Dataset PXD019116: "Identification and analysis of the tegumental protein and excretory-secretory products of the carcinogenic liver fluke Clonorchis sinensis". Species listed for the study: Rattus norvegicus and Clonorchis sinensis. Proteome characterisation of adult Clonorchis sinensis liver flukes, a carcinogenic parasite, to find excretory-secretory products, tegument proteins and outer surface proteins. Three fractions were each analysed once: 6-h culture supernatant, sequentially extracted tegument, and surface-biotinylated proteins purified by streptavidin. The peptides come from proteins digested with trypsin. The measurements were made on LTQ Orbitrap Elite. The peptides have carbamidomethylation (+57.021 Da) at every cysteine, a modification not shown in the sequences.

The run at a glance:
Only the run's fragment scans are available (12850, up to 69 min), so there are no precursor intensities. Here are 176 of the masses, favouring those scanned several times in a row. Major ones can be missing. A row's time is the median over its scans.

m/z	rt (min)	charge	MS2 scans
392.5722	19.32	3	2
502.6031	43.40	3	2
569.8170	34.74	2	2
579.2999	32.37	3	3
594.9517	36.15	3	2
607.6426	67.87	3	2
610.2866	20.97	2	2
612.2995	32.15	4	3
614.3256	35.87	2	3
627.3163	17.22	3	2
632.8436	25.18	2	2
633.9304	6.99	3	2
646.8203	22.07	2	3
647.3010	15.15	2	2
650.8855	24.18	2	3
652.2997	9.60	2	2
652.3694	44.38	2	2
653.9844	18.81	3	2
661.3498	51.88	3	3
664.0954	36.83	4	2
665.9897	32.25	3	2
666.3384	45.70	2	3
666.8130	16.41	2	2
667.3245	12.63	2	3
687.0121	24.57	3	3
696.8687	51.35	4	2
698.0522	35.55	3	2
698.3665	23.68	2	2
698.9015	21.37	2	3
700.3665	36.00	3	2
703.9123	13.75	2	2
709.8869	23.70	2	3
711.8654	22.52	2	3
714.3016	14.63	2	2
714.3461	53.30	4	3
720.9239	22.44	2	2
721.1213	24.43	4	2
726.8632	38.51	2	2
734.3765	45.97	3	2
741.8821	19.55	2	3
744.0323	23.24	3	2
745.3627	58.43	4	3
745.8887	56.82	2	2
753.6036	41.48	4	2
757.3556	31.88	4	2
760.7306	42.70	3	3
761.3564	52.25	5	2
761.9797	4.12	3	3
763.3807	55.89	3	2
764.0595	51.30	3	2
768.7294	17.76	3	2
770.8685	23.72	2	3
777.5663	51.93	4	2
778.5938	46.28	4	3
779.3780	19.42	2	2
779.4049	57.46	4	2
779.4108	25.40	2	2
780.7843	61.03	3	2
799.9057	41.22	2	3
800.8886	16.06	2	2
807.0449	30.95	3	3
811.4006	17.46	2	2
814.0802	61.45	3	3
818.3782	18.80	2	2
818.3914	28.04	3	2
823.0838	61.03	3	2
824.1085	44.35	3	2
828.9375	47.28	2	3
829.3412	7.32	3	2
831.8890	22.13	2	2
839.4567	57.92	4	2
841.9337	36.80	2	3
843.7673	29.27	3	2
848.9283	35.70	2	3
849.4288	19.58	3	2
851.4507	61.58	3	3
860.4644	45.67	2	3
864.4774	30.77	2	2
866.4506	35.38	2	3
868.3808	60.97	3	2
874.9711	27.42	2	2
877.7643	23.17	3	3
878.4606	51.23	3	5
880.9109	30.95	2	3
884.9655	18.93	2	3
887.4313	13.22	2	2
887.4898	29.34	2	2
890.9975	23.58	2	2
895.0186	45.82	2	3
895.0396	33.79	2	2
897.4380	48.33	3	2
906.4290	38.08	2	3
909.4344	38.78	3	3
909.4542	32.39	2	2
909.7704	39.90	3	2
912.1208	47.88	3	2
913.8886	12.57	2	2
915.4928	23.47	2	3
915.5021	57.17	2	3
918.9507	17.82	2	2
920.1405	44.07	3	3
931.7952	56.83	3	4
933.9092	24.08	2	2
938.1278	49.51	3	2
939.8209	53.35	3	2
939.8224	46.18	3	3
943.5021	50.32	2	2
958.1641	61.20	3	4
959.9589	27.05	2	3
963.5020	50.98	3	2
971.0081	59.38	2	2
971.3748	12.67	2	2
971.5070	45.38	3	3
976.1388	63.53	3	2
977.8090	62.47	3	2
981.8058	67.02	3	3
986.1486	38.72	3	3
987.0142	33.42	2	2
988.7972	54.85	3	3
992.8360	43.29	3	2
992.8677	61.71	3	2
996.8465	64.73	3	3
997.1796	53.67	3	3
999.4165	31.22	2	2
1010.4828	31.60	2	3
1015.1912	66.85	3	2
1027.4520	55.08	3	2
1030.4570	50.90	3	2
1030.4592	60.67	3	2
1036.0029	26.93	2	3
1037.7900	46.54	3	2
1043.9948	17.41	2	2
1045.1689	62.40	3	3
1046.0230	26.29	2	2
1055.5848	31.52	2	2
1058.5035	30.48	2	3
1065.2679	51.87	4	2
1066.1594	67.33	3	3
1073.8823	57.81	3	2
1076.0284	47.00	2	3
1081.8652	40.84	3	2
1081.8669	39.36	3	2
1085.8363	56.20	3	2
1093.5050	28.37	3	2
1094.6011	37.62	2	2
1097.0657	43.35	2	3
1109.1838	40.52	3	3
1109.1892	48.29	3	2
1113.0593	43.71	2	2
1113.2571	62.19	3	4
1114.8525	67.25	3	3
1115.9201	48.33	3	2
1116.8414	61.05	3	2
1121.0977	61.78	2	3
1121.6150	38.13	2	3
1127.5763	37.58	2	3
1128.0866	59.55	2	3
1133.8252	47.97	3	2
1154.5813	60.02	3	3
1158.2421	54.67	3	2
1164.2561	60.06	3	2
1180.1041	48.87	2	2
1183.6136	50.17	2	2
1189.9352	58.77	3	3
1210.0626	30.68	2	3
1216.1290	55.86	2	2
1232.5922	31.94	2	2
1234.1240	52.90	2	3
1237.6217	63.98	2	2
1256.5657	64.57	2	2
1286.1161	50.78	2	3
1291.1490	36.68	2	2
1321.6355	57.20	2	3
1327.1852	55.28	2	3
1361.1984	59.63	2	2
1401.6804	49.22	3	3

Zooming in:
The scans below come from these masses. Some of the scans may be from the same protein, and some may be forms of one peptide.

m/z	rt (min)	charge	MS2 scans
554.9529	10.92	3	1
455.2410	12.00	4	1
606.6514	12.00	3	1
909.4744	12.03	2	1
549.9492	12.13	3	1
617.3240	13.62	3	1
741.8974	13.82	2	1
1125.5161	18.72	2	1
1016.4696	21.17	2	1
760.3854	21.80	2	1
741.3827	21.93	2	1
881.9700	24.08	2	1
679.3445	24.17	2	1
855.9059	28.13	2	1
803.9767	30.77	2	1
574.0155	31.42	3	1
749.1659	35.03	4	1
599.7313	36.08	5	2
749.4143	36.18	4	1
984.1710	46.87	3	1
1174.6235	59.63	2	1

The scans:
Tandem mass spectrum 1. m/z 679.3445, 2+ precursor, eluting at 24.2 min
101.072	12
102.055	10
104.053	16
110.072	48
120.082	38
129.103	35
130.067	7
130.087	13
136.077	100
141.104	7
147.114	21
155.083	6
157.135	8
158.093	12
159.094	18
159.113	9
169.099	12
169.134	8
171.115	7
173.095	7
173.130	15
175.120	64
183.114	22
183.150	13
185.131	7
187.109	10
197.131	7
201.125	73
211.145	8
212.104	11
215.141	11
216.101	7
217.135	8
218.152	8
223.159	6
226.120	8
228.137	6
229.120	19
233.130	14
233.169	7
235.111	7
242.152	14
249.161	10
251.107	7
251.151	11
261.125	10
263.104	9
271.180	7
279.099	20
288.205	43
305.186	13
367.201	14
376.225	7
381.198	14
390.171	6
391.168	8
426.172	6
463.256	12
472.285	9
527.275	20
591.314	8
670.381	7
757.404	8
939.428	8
Top candidate: EVYDFLQSASAK
Confidence in the match: confident
Assigned peaks: {"101.072": "imm(Q)", "102.055": "a1", "120.082": "imm(F)", "129.103": "y1-H2O", "130.087": "y1-NH3", "136.077": "imm(Y)", "147.114": "y1", "201.125": "a2", "218.152": "y2", "229.120": "b2", "305.186": "y3", "376.225": "y4", "426.172": "int(YDF)", "463.256": "y5", "591.314": "y6"}

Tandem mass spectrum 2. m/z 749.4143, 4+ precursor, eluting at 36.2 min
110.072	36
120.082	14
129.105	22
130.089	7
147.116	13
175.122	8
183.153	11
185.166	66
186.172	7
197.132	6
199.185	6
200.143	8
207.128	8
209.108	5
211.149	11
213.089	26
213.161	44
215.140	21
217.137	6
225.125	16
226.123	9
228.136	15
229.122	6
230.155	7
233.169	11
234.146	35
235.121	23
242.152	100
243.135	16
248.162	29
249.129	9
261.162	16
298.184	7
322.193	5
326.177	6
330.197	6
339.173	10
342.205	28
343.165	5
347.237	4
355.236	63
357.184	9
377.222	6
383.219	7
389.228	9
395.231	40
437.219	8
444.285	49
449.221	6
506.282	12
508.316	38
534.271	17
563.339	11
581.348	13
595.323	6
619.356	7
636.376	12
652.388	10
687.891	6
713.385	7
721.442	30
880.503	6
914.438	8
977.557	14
Top candidate: VIEINLDKLEPHVN[Deamidated]GPFTPDLAHPISK
Confidence in the match: tentative
Competing matches: VIEINLDKLEPHVNGPFTPDLAHPISK as its M+1 isotope - doubtful; VIEIN[Deamidated]LDKLEPHVNGPFTPDLAHPISK - doubtful
Assigned peaks (top candidate): {"110.072": "imm(H)", "120.082": "imm(F)", "129.105": "y1-H2O", "130.089": "y1-NH3", "147.116": "y1", "185.166": "a2", "213.161": "b2", "234.146": "y2", "322.193": "int(LAH)", "326.177": "int(PDL)", "342.205": "b3", "343.165": "int(NLD)", "347.237": "y3", "437.219": "int(DLAH)", "444.285": "y4", "449.221": "int(PHVN[Deamidated])", "534.271": "int(PDLAH)", "563.339": "y5-H2O", "581.348": "y5", "652.388": "y6", "880.503": "y8", "977.557": "y9"}

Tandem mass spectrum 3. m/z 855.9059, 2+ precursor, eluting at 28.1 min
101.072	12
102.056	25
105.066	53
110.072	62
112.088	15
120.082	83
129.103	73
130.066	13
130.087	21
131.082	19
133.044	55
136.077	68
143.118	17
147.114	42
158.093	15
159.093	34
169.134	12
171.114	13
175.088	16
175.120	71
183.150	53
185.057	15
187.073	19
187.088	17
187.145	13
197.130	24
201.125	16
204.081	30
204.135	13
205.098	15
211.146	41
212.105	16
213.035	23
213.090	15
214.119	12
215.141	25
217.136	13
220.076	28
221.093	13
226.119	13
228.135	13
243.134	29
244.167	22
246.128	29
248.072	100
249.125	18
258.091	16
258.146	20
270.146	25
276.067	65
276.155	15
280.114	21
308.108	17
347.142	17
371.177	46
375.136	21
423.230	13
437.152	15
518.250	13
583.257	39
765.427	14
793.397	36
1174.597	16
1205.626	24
Top candidate: CDVMPIDDVNYTIR
Confidence in the match: fairly confident
Assigned peaks: {"112.088": "imm(R-NH3)", "133.044": "a1", "136.077": "imm(Y)", "158.093": "y1-NH3", "175.120": "y1", "248.072": "a2", "276.067": "b2", "347.142": "a3", "375.136": "b3", "765.427": "y6", "1205.626": "y10"}

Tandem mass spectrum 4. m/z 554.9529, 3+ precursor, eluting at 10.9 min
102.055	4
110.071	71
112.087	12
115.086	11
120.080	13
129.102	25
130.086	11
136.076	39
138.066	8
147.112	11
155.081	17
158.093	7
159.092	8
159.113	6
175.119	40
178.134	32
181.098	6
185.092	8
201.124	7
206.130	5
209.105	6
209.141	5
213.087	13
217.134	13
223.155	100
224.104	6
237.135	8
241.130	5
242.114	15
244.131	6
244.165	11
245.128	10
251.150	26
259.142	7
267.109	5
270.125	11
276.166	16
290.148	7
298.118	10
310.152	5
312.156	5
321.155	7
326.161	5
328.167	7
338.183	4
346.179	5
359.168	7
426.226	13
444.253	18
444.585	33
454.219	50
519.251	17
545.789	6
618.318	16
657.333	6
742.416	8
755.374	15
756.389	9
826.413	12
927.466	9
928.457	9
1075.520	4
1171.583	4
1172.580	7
Top candidate: HIPGSPFTAHVGGETR
Confidence in the match: confident
Assigned peaks: {"102.055": "imm(E)", "110.071": "imm(H)", "112.087": "imm(R-NH3)", "120.080": "imm(F)", "158.093": "y1-NH3", "175.119": "y1", "223.155": "a2", "224.104": "int(PGS-H2O)", "242.114": "int(PGS)", "251.150": "b2", "259.142": "y2-NH3", "276.166": "y2", "310.152": "int(TAH)", "519.251": "y5", "618.318": "y6", "755.374": "y7", "826.413": "y8", "927.466": "y9", "1171.583": "y11"}

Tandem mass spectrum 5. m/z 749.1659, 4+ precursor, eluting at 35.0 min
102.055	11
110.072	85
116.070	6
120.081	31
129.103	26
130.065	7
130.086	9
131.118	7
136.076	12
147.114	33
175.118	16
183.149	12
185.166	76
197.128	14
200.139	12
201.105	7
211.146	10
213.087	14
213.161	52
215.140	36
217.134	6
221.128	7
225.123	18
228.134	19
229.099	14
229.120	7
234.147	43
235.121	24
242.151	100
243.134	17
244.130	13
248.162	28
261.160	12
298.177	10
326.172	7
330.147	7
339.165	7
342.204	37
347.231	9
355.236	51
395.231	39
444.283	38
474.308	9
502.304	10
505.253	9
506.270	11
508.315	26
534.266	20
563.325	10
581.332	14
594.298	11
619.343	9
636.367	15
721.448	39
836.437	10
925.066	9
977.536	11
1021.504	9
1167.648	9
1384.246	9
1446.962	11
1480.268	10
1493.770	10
Top candidate: VIEINLDKLEPHVNGPFTPDLAHPISK
Confidence in the match: fairly confident
Assigned peaks: {"102.055": "imm(E)", "110.072": "imm(H)", "120.081": "imm(F)", "129.103": "y1-H2O", "130.086": "y1-NH3", "147.114": "y1", "185.166": "a2", "213.161": "b2", "234.147": "y2", "298.177": "int(PIS)", "326.172": "int(PDL)", "342.204": "b3", "347.231": "y3", "444.283": "y4", "505.253": "int(PHVNG)", "534.266": "int(PDLAH)", "563.325": "y5-H2O", "581.332": "y5", "977.536": "y9", "1167.648": "b10", "1493.770": "y14"}

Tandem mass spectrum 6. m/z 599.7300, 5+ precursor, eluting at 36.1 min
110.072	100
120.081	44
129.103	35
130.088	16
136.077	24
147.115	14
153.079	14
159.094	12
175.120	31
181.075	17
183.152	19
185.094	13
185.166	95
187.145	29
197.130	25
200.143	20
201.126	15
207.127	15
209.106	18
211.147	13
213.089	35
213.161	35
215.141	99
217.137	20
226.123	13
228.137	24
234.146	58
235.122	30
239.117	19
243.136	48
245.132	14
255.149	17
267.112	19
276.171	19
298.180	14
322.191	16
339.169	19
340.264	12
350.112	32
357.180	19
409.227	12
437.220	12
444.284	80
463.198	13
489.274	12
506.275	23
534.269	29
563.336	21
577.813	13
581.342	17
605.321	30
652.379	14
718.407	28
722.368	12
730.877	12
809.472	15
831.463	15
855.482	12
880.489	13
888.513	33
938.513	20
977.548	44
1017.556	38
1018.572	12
Compared with scan 5, this peptide measures about 0.98 Da heavier. Recurring here: scan 5's b2, y1, y2, y4, y5 and y9.
Top candidate: VIEINLDKLEPHVN[Deamidated]GPFTPDLAHPISK
Confidence in the match: tentative
Competing matches: VIEIN[Deamidated]LDKLEPHVNGPFTPDLAHPISK - doubtful; VIEINLDKLEPHVNGPFTPDLAHPISK as its M+1 isotope - doubtful
Assigned peaks (top candidate): {"110.072": "imm(H)", "120.081": "imm(F)", "129.103": "y1-H2O", "130.088": "y1-NH3", "147.115": "y1", "185.166": "a2", "213.161": "b2", "234.146": "y2", "298.180": "int(PIS)", "322.191": "int(LAH)", "339.169": "int(EIN-H2O)", "357.180": "int(EIN)", "409.227": "y11^3+", "444.284": "y4", "489.274": "y9^2+", "534.269": "int(PDLAH)", "563.336": "y5-H2O", "581.342": "y5", "652.379": "y6", "880.489": "y8", "977.548": "y9"}

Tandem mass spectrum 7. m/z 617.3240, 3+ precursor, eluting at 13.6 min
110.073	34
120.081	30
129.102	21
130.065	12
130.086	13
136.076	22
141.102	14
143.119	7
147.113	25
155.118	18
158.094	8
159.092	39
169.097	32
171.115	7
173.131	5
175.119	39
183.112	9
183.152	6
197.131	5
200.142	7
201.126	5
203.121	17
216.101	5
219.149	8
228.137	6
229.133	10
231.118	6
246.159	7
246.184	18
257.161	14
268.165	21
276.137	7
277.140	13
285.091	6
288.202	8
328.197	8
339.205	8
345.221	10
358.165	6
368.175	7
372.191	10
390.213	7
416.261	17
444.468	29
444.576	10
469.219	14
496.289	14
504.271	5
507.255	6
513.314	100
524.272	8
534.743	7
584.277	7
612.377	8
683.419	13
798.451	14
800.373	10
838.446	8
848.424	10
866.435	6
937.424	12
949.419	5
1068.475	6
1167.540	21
Top candidate: VMHRPSGTWDAVPAVAR
Confidence in the match: confident
Assigned peaks: {"110.073": "imm(H)", "141.102": "int(PA-CO)", "143.119": "int(AV-CO)", "158.094": "y1-NH3", "159.092": "imm(W)", "169.097": "int(PA)", "171.115": "int(AV)", "175.119": "y1", "203.121": "a2", "229.133": "y2-NH3", "231.118": "b2", "246.159": "y2", "257.161": "y5^2+", "268.165": "int(AVP)", "328.197": "y3-NH3", "339.205": "int(AVPA)", "345.221": "y3", "368.175": "b3", "416.261": "y4", "496.289": "y5-NH3", "507.255": "b4-NH3", "513.314": "y5", "524.272": "b4", "584.277": "b10^2+", "612.377": "y6", "683.419": "y7", "798.451": "y8", "848.424": "b8-H2O", "866.435": "b8", "1167.540": "b10"}

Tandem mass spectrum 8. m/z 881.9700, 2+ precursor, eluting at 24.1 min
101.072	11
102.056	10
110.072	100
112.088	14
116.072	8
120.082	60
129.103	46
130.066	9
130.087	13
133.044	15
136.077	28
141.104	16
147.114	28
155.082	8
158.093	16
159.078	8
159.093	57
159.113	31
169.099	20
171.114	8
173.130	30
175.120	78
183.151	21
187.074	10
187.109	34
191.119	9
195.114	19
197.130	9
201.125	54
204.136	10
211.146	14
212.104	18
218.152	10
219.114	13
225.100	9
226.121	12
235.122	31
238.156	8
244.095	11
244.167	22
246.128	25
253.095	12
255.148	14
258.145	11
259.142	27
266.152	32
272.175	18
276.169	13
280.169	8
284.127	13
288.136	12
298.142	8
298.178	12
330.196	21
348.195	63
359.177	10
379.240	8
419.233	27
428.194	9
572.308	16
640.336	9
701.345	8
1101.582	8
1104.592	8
Top candidate: DAPPAPLSVTIEGPAEAK
Confidence in the match: fairly confident
Assigned peaks: {"102.056": "imm(E)", "129.103": "y1-H2O", "130.087": "y1-NH3", "147.114": "y1", "159.078": "a2", "187.074": "b2", "201.125": "y2-NH3", "218.152": "y2", "284.127": "b3", "572.308": "y6", "701.345": "y7", "1101.582": "y11"}

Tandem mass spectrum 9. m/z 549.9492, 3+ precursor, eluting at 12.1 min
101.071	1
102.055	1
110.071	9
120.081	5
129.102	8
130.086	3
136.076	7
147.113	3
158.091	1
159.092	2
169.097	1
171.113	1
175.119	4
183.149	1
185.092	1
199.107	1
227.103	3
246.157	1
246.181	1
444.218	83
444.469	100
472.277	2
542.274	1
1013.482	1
Top candidate: VPTTVHCDHLIEAR
Confidence in the match: tentative
Assigned peaks: {"102.055": "imm(E)", "110.071": "imm(H)", "158.091": "y1-NH3", "175.119": "y1", "246.157": "y2", "1013.482": "y8"}

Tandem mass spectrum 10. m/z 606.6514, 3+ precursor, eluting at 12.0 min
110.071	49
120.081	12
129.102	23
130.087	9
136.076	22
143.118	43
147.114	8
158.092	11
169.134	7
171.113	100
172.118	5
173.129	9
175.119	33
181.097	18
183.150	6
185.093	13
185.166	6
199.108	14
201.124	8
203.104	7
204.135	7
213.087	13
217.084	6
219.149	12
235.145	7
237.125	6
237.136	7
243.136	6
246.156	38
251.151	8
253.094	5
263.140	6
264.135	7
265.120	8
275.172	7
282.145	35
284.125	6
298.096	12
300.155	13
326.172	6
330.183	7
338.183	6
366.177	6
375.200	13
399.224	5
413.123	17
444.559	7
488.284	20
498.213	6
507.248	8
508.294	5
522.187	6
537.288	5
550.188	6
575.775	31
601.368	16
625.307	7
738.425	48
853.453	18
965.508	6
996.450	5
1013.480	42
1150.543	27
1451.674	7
Top candidate: VAVPTTVHCDHLIEAR
Confidence in the match: confident
Assigned peaks: {"110.071": "imm(H)", "143.118": "a2", "158.092": "y1-NH3", "171.113": "b2", "172.118": "b2 M+1", "173.129": "int(TV-CO)", "175.119": "y1", "181.097": "int(PT-H2O)", "185.093": "int(TT-H2O)", "199.108": "int(PT)", "201.124": "int(TV)", "203.104": "int(TT)", "237.136": "int(VH)", "243.136": "int(IE)", "246.156": "y2", "251.151": "int(HL)", "253.094": "int(DH)", "282.145": "int(PTT-H2O)", "298.096": "int(HC)", "300.155": "int(PTT)", "338.183": "int(TVH)", "366.177": "int(DHL)", "375.200": "y3", "399.224": "int(VPTT)", "413.123": "int(HCD)", "488.284": "y4", "498.213": "int(TVHC)", "507.248": "y8^2+", "575.775": "y9^2+", "601.368": "y5", "625.307": "y10^2+", "738.425": "y6", "853.453": "y7", "996.450": "y8-NH3", "1013.480": "y8", "1150.543": "y9"}

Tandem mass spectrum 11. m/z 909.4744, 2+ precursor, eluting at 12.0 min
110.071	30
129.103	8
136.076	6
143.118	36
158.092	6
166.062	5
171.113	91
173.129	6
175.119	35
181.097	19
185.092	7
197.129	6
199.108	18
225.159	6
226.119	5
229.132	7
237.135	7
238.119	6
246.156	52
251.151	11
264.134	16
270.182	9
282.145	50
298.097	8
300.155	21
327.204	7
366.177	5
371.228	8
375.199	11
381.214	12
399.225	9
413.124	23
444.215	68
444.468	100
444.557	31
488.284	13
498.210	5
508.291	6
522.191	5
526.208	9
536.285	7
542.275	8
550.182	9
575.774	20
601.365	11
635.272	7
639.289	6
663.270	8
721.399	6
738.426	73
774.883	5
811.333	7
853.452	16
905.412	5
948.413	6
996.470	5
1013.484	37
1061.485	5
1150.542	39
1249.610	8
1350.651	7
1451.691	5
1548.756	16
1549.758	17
Same neutral mass as scan 10, in a different charge state and at about the same time. Shared peaks include that scan's y3, y4, y5, y6, y7, y8, y9 and y9^2+.
Top candidate: VAVPTTVHCDHLIEAR
Confidence in the match: confident
Assigned peaks: {"110.071": "imm(H)", "143.118": "a2", "158.092": "y1-NH3", "171.113": "b2", "175.119": "y1", "181.097": "int(PT-H2O)", "197.129": "int(VP)", "199.108": "int(PT)", "229.132": "y2-NH3", "237.135": "int(VH)", "246.156": "y2", "251.151": "int(HL)", "270.182": "b3", "282.145": "int(PTT-H2O)", "298.097": "int(HC)", "300.155": "int(PTT)", "366.177": "int(DHL)", "375.199": "y3", "399.225": "int(VPTT)", "413.124": "int(HCD)", "488.284": "y4", "498.210": "int(TVHC)", "526.208": "int(CDHL)", "536.285": "int(PTTVH)", "550.182": "int(HCDH)", "575.774": "y9^2+", "601.365": "y5", "721.399": "y6-NH3", "738.426": "y6", "774.883": "y13^2+", "853.452": "y7", "1013.484": "y8", "1150.542": "y9", "1249.610": "y10", "1350.651": "y11", "1548.756": "y13", "1549.758": "y13 M+1"}

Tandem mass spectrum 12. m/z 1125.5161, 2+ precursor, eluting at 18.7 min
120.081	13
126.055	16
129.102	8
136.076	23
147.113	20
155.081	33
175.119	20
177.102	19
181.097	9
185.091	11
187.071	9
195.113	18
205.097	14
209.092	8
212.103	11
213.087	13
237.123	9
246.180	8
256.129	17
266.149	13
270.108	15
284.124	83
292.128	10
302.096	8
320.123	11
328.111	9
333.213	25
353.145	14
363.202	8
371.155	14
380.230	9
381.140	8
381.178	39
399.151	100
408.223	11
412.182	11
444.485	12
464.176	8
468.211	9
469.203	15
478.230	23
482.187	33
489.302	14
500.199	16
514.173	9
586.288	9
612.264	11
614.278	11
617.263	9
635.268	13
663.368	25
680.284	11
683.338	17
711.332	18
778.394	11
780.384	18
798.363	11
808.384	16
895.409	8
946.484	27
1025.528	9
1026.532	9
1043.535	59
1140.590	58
Top candidate: GFDPGEDTYQPPPADSSGVSVK
Confidence in the match: confident
Assigned peaks: {"120.081": "imm(F)", "129.102": "y1-H2O", "136.076": "imm(Y)", "147.113": "y1", "177.102": "a2", "205.097": "b2", "246.180": "y2", "266.149": "int(PPA)", "270.108": "int(DPG)", "284.124": "int(PGE)", "292.128": "a3", "302.096": "int(GED)", "320.123": "b3", "333.213": "y3", "363.202": "int(PPPA)", "371.155": "int(PADS)", "381.178": "int(PPAD)", "399.151": "int(DPGE)", "468.211": "int(PPADS)", "478.230": "int(PPPAD)", "489.302": "y5", "500.199": "int(PGEDT)", "663.368": "y7", "778.394": "y8", "946.484": "y10", "1025.528": "y11-H2O", "1026.532": "y11-H2O M+1", "1043.535": "y11", "1140.590": "y12"}

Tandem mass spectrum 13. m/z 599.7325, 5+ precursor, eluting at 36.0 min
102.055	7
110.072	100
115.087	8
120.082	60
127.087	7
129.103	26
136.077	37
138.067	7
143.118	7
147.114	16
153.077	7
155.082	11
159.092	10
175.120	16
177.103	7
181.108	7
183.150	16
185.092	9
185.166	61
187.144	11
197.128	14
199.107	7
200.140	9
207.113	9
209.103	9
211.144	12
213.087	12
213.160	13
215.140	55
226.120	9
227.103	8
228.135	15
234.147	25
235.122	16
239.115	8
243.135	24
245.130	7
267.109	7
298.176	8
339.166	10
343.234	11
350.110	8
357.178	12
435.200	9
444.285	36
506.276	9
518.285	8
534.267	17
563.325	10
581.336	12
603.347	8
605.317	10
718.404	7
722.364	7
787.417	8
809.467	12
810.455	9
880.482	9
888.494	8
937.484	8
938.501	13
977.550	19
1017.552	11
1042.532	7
Relative to scan 5, this peptide measures about 0.99 Da heavier. Shared peaks include that scan's b2, y1, y2, y4, y5 and y9.
Top candidate: VIEINLDKLEPHVN[Deamidated]GPFTPDLAHPISK
Confidence in the match: tentative
Competing matches: VIEINLDKLEPHVNGPFTPDLAHPISK as its M+1 isotope - doubtful; VIEIN[Deamidated]LDKLEPHVNGPFTPDLAHPISK - doubtful
Assigned peaks (top candidate): {"102.055": "imm(E)", "110.072": "imm(H)", "120.082": "imm(F)", "129.103": "y1-H2O", "147.114": "y1", "185.166": "a2", "213.160": "b2", "234.147": "y2", "298.176": "int(PIS)", "339.166": "int(EIN-H2O)", "357.178": "int(EIN)", "444.285": "y4", "534.267": "int(PDLAH)", "563.325": "y5-H2O", "581.336": "y5", "880.482": "y8", "977.550": "y9"}

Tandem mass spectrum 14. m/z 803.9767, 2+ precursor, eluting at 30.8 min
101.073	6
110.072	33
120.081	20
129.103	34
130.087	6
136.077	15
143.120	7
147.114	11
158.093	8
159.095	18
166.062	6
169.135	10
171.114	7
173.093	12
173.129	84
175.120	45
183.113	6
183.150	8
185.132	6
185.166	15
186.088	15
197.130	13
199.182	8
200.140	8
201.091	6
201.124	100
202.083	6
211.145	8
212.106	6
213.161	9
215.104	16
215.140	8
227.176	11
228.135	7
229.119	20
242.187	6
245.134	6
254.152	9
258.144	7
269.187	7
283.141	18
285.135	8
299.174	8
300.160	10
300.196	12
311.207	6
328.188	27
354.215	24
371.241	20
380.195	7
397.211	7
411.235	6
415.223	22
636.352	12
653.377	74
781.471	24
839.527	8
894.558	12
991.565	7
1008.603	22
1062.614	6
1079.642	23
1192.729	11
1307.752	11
Top candidate: SLVDLANLKPGQPVR
Confidence in the match: confident
Assigned peaks: {"101.073": "imm(Q)", "158.093": "y1-NH3", "169.135": "int(PV-CO)", "173.129": "a2", "175.120": "y1", "183.113": "b2-H2O", "185.132": "int(LA)", "185.166": "int(LV-CO)", "186.088": "int(AN)", "197.130": "int(PV)", "200.140": "int(NL-CO)", "201.124": "b2", "213.161": "int(LV)", "215.104": "int(VD)", "228.135": "int(NL)", "229.119": "int(DL)", "242.187": "int(LK)", "283.141": "int(PGQ)", "299.174": "int(LAN)", "300.196": "b3", "328.188": "int(LVD)", "354.215": "y3-NH3", "371.241": "y3", "380.195": "int(PGQP)", "397.211": "b4-H2O", "411.235": "int(KPGQ)", "415.223": "b4", "636.352": "y6-NH3", "653.377": "y6", "781.471": "y7", "894.558": "y8", "991.565": "y9-NH3", "1008.603": "y9", "1062.614": "y10-NH3", "1079.642": "y10", "1192.729": "y11", "1307.752": "y12"}

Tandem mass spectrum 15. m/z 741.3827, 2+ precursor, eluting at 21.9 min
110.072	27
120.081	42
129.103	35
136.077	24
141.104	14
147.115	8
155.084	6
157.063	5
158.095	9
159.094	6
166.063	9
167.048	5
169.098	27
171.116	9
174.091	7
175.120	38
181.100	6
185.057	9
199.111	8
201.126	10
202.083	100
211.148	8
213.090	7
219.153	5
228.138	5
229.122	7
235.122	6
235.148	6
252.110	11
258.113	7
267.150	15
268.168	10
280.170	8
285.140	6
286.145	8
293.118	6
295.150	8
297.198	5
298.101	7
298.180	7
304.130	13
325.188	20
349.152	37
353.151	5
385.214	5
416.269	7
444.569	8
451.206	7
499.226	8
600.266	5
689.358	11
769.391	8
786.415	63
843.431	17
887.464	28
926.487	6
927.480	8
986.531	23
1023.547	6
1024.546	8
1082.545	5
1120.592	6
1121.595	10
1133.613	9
Top candidate: SNFFVTPGSEQIR
Confidence in the match: confident
Assigned peaks: {"120.081": "imm(F)", "158.095": "y1-NH3", "171.116": "int(TP-CO)", "174.091": "a2", "175.120": "y1", "181.100": "int(TP-H2O)", "185.057": "b2-NH3", "199.111": "int(TP)", "201.126": "int(VT)", "202.083": "b2", "298.180": "int(VTP)", "349.152": "b3", "689.358": "y6", "769.391": "y7-NH3", "786.415": "y7", "887.464": "y8", "986.531": "y9"}

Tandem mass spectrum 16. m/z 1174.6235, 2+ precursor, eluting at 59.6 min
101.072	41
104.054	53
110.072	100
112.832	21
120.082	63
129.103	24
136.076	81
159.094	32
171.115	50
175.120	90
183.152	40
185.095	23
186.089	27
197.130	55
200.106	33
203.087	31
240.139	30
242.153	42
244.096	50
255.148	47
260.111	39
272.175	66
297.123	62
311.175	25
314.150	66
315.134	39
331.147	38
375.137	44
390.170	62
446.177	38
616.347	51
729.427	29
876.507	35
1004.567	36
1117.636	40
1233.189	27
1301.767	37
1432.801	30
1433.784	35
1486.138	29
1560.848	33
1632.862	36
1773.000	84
Top candidate: VAMQDATAQMAILQFISSGLPR
Confidence in the match: confident
Assigned peaks: {"101.072": "imm(Q)", "104.054": "imm(M)", "120.082": "imm(F)", "171.115": "b2", "175.120": "y1", "255.148": "y2-NH3", "272.175": "y2", "315.134": "int(QDA)", "331.147": "int(AMQ)", "375.137": "int(MQD)", "446.177": "int(AMQD)", "616.347": "y6", "729.427": "y7", "876.507": "y8", "1004.567": "y9", "1117.636": "y10", "1301.767": "y12", "1432.801": "y13", "1560.848": "y14"}

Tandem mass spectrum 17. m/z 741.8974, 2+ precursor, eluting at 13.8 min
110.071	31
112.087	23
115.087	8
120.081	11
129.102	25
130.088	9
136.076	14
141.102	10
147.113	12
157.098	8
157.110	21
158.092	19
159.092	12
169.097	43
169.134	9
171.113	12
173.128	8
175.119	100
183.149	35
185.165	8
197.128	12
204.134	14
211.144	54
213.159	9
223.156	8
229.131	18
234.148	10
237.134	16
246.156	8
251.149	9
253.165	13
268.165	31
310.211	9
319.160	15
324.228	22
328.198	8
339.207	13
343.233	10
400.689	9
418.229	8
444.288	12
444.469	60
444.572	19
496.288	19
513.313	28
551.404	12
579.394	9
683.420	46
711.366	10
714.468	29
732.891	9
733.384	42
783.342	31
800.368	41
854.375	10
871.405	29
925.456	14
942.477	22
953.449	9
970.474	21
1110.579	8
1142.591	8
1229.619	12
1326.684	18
Relative to scan 7, the neutral mass is about 367.17 Da lighter. Recurring here: that scan's y1, y2, y5 and y7. Shifted by that mass, divided by the ion's charge: that scan's b10 to 800.368 (b7 here), b10^2+ to 400.689 (b7^2+ here).
Top candidate: RPSGTWDAVPAVAR
Confidence in the match: confident
Assigned peaks: {"112.087": "imm(R-NH3)", "141.102": "int(PA-CO)", "157.110": "y1-H2O", "158.092": "y1-NH3", "159.092": "imm(W)", "169.097": "int(PA)", "169.134": "int(VP-CO)", "171.113": "int(AV)", "175.119": "y1", "197.128": "int(VP)", "229.131": "y2-NH3", "237.134": "b2-NH3", "246.156": "y2", "268.165": "int(AVP)", "328.198": "y3-NH3", "400.689": "b7^2+", "496.288": "y5-NH3", "513.313": "y5", "683.420": "y7", "732.891": "p-H2O^2+", "733.384": "p-NH3^2+", "783.342": "b7-NH3", "800.368": "b7", "854.375": "b8-NH3", "871.405": "b8", "942.477": "a9", "953.449": "b9-NH3", "970.474": "b9", "1142.591": "y11", "1229.619": "y12", "1326.684": "y13"}

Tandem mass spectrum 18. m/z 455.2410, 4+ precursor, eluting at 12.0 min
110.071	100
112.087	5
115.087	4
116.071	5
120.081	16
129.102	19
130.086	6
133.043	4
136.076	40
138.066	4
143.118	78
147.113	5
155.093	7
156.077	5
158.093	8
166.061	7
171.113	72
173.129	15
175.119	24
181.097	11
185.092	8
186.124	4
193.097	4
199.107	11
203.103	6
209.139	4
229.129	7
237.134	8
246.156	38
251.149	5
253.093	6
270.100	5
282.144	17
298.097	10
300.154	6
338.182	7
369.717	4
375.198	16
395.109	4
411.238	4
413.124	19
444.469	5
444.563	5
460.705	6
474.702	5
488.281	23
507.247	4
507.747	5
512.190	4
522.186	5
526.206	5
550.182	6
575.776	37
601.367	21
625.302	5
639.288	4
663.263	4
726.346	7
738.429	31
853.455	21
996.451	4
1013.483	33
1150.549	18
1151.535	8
Same neutral mass as scan 11, in a different charge state and at about the same time. Shared peaks include scan 11's y3, y4, y5, y6, y7, y8, y9 and y9^2+.
Top candidate: VAVPTTVHCDHLIEAR
Confidence in the match: confident
Assigned peaks: {"110.071": "imm(H)", "112.087": "imm(R-NH3)", "133.043": "imm(C(cam))", "143.118": "a2", "158.093": "y1-NH3", "171.113": "b2", "175.119": "y1", "181.097": "int(PT-H2O)", "185.092": "int(TT-H2O)", "199.107": "int(PT)", "203.103": "int(TT)", "209.139": "int(VH-CO)", "229.129": "y2-NH3", "237.134": "int(VH)", "246.156": "y2", "251.149": "int(HL)", "253.093": "int(DH)", "270.100": "int(HC-CO)", "282.144": "int(PTT-H2O)", "298.097": "int(HC)", "300.154": "int(PTT)", "338.182": "int(TVH)", "369.717": "y6^2+", "375.198": "y3", "413.124": "int(HCD)", "488.281": "y4", "507.247": "y8^2+", "507.747": "y8^2+ M+1", "512.190": "int(VHCD)", "526.206": "int(CDHL)", "550.182": "int(HCDH)", "575.776": "y9^2+", "601.367": "y5", "625.302": "y10^2+", "738.429": "y6", "853.455": "y7", "996.451": "y8-NH3", "1013.483": "y8", "1150.549": "y9"}

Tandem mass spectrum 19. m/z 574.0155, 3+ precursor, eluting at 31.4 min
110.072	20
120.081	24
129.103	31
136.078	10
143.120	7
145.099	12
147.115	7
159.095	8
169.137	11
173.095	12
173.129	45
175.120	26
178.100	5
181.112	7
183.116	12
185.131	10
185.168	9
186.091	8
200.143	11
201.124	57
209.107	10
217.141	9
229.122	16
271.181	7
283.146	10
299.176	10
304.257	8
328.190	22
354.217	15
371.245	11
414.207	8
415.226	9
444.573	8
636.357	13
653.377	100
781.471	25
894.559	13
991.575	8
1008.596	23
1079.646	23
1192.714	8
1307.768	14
Relative to scan 14, this peptide measures about 113.09 Da heavier. The peaks in common include scan 14's y3, y6, y7, y8, y9, y10, y11 and y12.
Top candidate: ISLVDLANLKPGQPVR
Confidence in the match: confident
Assigned peaks: {"173.129": "a2", "175.120": "y1", "183.116": "b2-H2O", "185.131": "int(LA)", "201.124": "b2", "299.176": "int(LAN)", "328.190": "int(LVD)", "354.217": "y3-NH3", "371.245": "y3", "636.357": "y6-NH3", "653.377": "y6", "781.471": "y7", "894.559": "y8", "991.575": "y9-NH3", "1008.596": "y9", "1079.646": "y10", "1192.714": "y11", "1307.768": "y12"}

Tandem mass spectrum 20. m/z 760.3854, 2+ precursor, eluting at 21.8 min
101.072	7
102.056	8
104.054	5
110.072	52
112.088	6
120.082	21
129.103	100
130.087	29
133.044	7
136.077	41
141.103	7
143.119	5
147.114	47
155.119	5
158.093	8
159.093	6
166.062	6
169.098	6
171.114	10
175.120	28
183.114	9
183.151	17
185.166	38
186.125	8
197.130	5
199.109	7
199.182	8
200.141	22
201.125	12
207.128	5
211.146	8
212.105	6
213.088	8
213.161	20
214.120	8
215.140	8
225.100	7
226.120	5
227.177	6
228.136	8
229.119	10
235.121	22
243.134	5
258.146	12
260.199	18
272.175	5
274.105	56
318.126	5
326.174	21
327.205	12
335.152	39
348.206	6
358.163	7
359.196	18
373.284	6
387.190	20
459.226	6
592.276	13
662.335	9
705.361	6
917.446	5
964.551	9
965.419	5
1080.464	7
Top candidate: LVNIDSTDIVDCR
Confidence in the match: confident
Assigned peaks: {"112.088": "imm(R-NH3)", "133.044": "imm(C(cam))", "158.093": "y1-NH3", "175.120": "y1", "185.166": "a2", "213.161": "b2", "318.126": "y2-NH3", "327.205": "b3", "335.152": "y2", "662.335": "y5", "1080.464": "y9"}

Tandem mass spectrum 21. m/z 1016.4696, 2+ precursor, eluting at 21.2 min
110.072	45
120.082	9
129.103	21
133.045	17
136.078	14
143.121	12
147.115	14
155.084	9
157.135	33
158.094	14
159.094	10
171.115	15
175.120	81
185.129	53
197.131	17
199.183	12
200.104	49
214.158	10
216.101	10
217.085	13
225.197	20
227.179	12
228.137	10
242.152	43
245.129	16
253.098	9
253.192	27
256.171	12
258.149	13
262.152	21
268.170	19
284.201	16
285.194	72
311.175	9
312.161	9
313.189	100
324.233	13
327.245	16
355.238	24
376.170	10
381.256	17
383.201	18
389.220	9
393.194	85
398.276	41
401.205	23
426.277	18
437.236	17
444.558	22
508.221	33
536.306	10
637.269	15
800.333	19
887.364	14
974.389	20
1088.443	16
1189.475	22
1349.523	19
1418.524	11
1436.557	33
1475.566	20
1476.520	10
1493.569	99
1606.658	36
Top candidate: IAAGLIGSCTNSSYEDMSR
Confidence in the match: confident
Assigned peaks: {"133.045": "imm(C(cam))", "136.078": "imm(Y)", "157.135": "a2", "158.094": "y1-NH3", "171.115": "int(GL)", "175.120": "y1", "185.129": "b2", "199.183": "int(LI-CO)", "200.104": "int(AAG)", "216.101": "int(TN)", "227.179": "int(LI)", "242.152": "int(AGL)", "245.129": "y2-NH3", "256.171": "b3", "258.149": "int(IGS)", "262.152": "y2", "284.201": "int(GLI)", "285.194": "a4", "313.189": "b4", "355.238": "int(AGLI)", "376.170": "y3-NH3", "393.194": "y3", "398.276": "a5", "426.277": "b5", "508.221": "y4", "637.269": "y5", "800.333": "y6", "887.364": "y7", "974.389": "y8", "1088.443": "y9", "1189.475": "y10", "1349.523": "y11", "1418.524": "y12-H2O", "1436.557": "y12", "1475.566": "y13-H2O", "1476.520": "y13-NH3", "1493.569": "y13", "1606.658": "y14"}

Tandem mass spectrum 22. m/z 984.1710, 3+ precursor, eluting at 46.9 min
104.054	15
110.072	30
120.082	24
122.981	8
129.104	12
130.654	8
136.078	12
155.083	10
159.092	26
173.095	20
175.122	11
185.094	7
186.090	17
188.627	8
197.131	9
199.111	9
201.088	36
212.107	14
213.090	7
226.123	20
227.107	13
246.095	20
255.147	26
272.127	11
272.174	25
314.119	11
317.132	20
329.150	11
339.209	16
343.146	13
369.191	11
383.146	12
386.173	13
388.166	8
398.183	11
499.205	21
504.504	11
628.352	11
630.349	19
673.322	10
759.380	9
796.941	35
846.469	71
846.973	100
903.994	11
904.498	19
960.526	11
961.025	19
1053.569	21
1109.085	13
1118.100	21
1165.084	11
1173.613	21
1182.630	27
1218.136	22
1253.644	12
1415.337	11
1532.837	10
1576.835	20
Top candidate: EAMNAAEQWLDVPQLIRPEEMINPR
Confidence in the match: fairly confident
Assigned peaks: {"104.054": "imm(M)", "159.092": "imm(W)", "173.095": "a2", "175.122": "y1", "185.094": "y3-NH3^2+", "201.088": "b2", "255.147": "y2-NH3", "272.127": "int(AAE)", "272.174": "y2", "314.119": "b3-H2O", "317.132": "int(AMN)", "329.150": "int(AEQ)", "369.191": "y3-NH3", "386.173": "int(NAAE)", "388.166": "int(AMNA)", "499.205": "b5-H2O", "630.349": "y5", "759.380": "y6", "796.941": "y13^2+", "846.469": "y14^2+", "846.973": "y14^2+ M+1", "903.994": "y15^2+", "904.498": "y15^2+ M+1", "960.526": "y16^2+", "961.025": "y16^2+ M+1", "1053.569": "y17^2+", "1109.085": "y18-NH3^2+", "1173.613": "y19-NH3^2+"}

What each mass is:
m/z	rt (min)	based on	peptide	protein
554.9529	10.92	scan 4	HIPGSPFTAHVGGETR	Filamin (G7Y5W0)
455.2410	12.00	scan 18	VAVPTTVHCDHLIEAR	Aconitate hydratase, mitochondrial (A0A8T1MIP3)
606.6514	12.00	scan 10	VAVPTTVHCDHLIEAR	Aconitate hydratase, mitochondrial (A0A8T1MIP3)
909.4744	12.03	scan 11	VAVPTTVHCDHLIEAR	Aconitate hydratase, mitochondrial (A0A8T1MIP3)
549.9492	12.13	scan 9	VPTTVHCDHLIEAR (uncertain)	Aconitate hydratase, mitochondrial (A0A8T1MIP3), if the peptide is right
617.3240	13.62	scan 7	VMHRPSGTWDAVPAVAR	Aconitate hydratase, mitochondrial (A0A8T1MIP3)
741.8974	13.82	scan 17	RPSGTWDAVPAVAR	Aconitate hydratase, mitochondrial (A0A8T1MIP3)
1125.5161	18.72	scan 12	GFDPGEDTYQPPPADSSGVSVK	Aconitate hydratase, mitochondrial (A0A8T1MIP3)
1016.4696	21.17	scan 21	IAAGLIGSCTNSSYEDMSR	Aconitate hydratase, mitochondrial (A0A8T1MIP3)
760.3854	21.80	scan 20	LVNIDSTDIVDCR	Filamin (G7Y5W0)
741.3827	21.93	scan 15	SNFFVTPGSEQIR	Aconitate hydratase, mitochondrial (A0A8T1MIP3)
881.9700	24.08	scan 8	DAPPAPLSVTIEGPAEAK	Filamin (G7Y5W0)
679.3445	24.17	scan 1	EVYDFLQSASAK	Aconitate hydratase, mitochondrial (A0A8T1MIP3)
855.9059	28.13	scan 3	CDVMPIDDVNYTIR	Filamin (G7Y5W0)
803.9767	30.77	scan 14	SLVDLANLKPGQPVR	Aconitate hydratase, mitochondrial (A0A8T1MIP3)
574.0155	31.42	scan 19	ISLVDLANLKPGQPVR	Aconitate hydratase, mitochondrial (A0A8T1MIP3)
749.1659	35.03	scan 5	VIEINLDKLEPHVNGPFTPDLAHPISK	Aconitate hydratase, mitochondrial (A0A8T1MIP3)
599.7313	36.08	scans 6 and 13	VIEINLDKLEPHVN[Deamidated]GPFTPDLAHPISK (uncertain)	Aconitate hydratase, mitochondrial (A0A8T1MIP3)
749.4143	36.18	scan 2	VIEINLDKLEPHVN[Deamidated]GPFTPDLAHPISK (uncertain)	Aconitate hydratase, mitochondrial (A0A8T1MIP3)
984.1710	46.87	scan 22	EAMNAAEQWLDVPQLIRPEEMINPR	Filamin (G7Y5W0)
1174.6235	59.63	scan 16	VAMQDATAQMAILQFISSGLPR	Aconitate hydratase, mitochondrial (A0A8T1MIP3)

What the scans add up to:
- Scans 1, 2, 5, 6, 7, 10, 11, 12, 13, 14, 15, 16, 17, 18, 19 and 21: 11 peptides of Aconitate hydratase, mitochondrial (CSKR_109602, A0A8T1MIP3). These scans cover residues 85-122, 138-149, 327-353, 367-385, 402-414, 526-547, 622-638 and 714-729 of its 770 residues. Scan 9 may belong here too.
- Scans 3, 4, 8, 20 and 22: 5 peptides of Filamin (CLF_101494, G7Y5W0). These scans cover residues 116-128, 223-247, 1057-1074, 1794-1809 and 2041-2054 of its 2498 residues.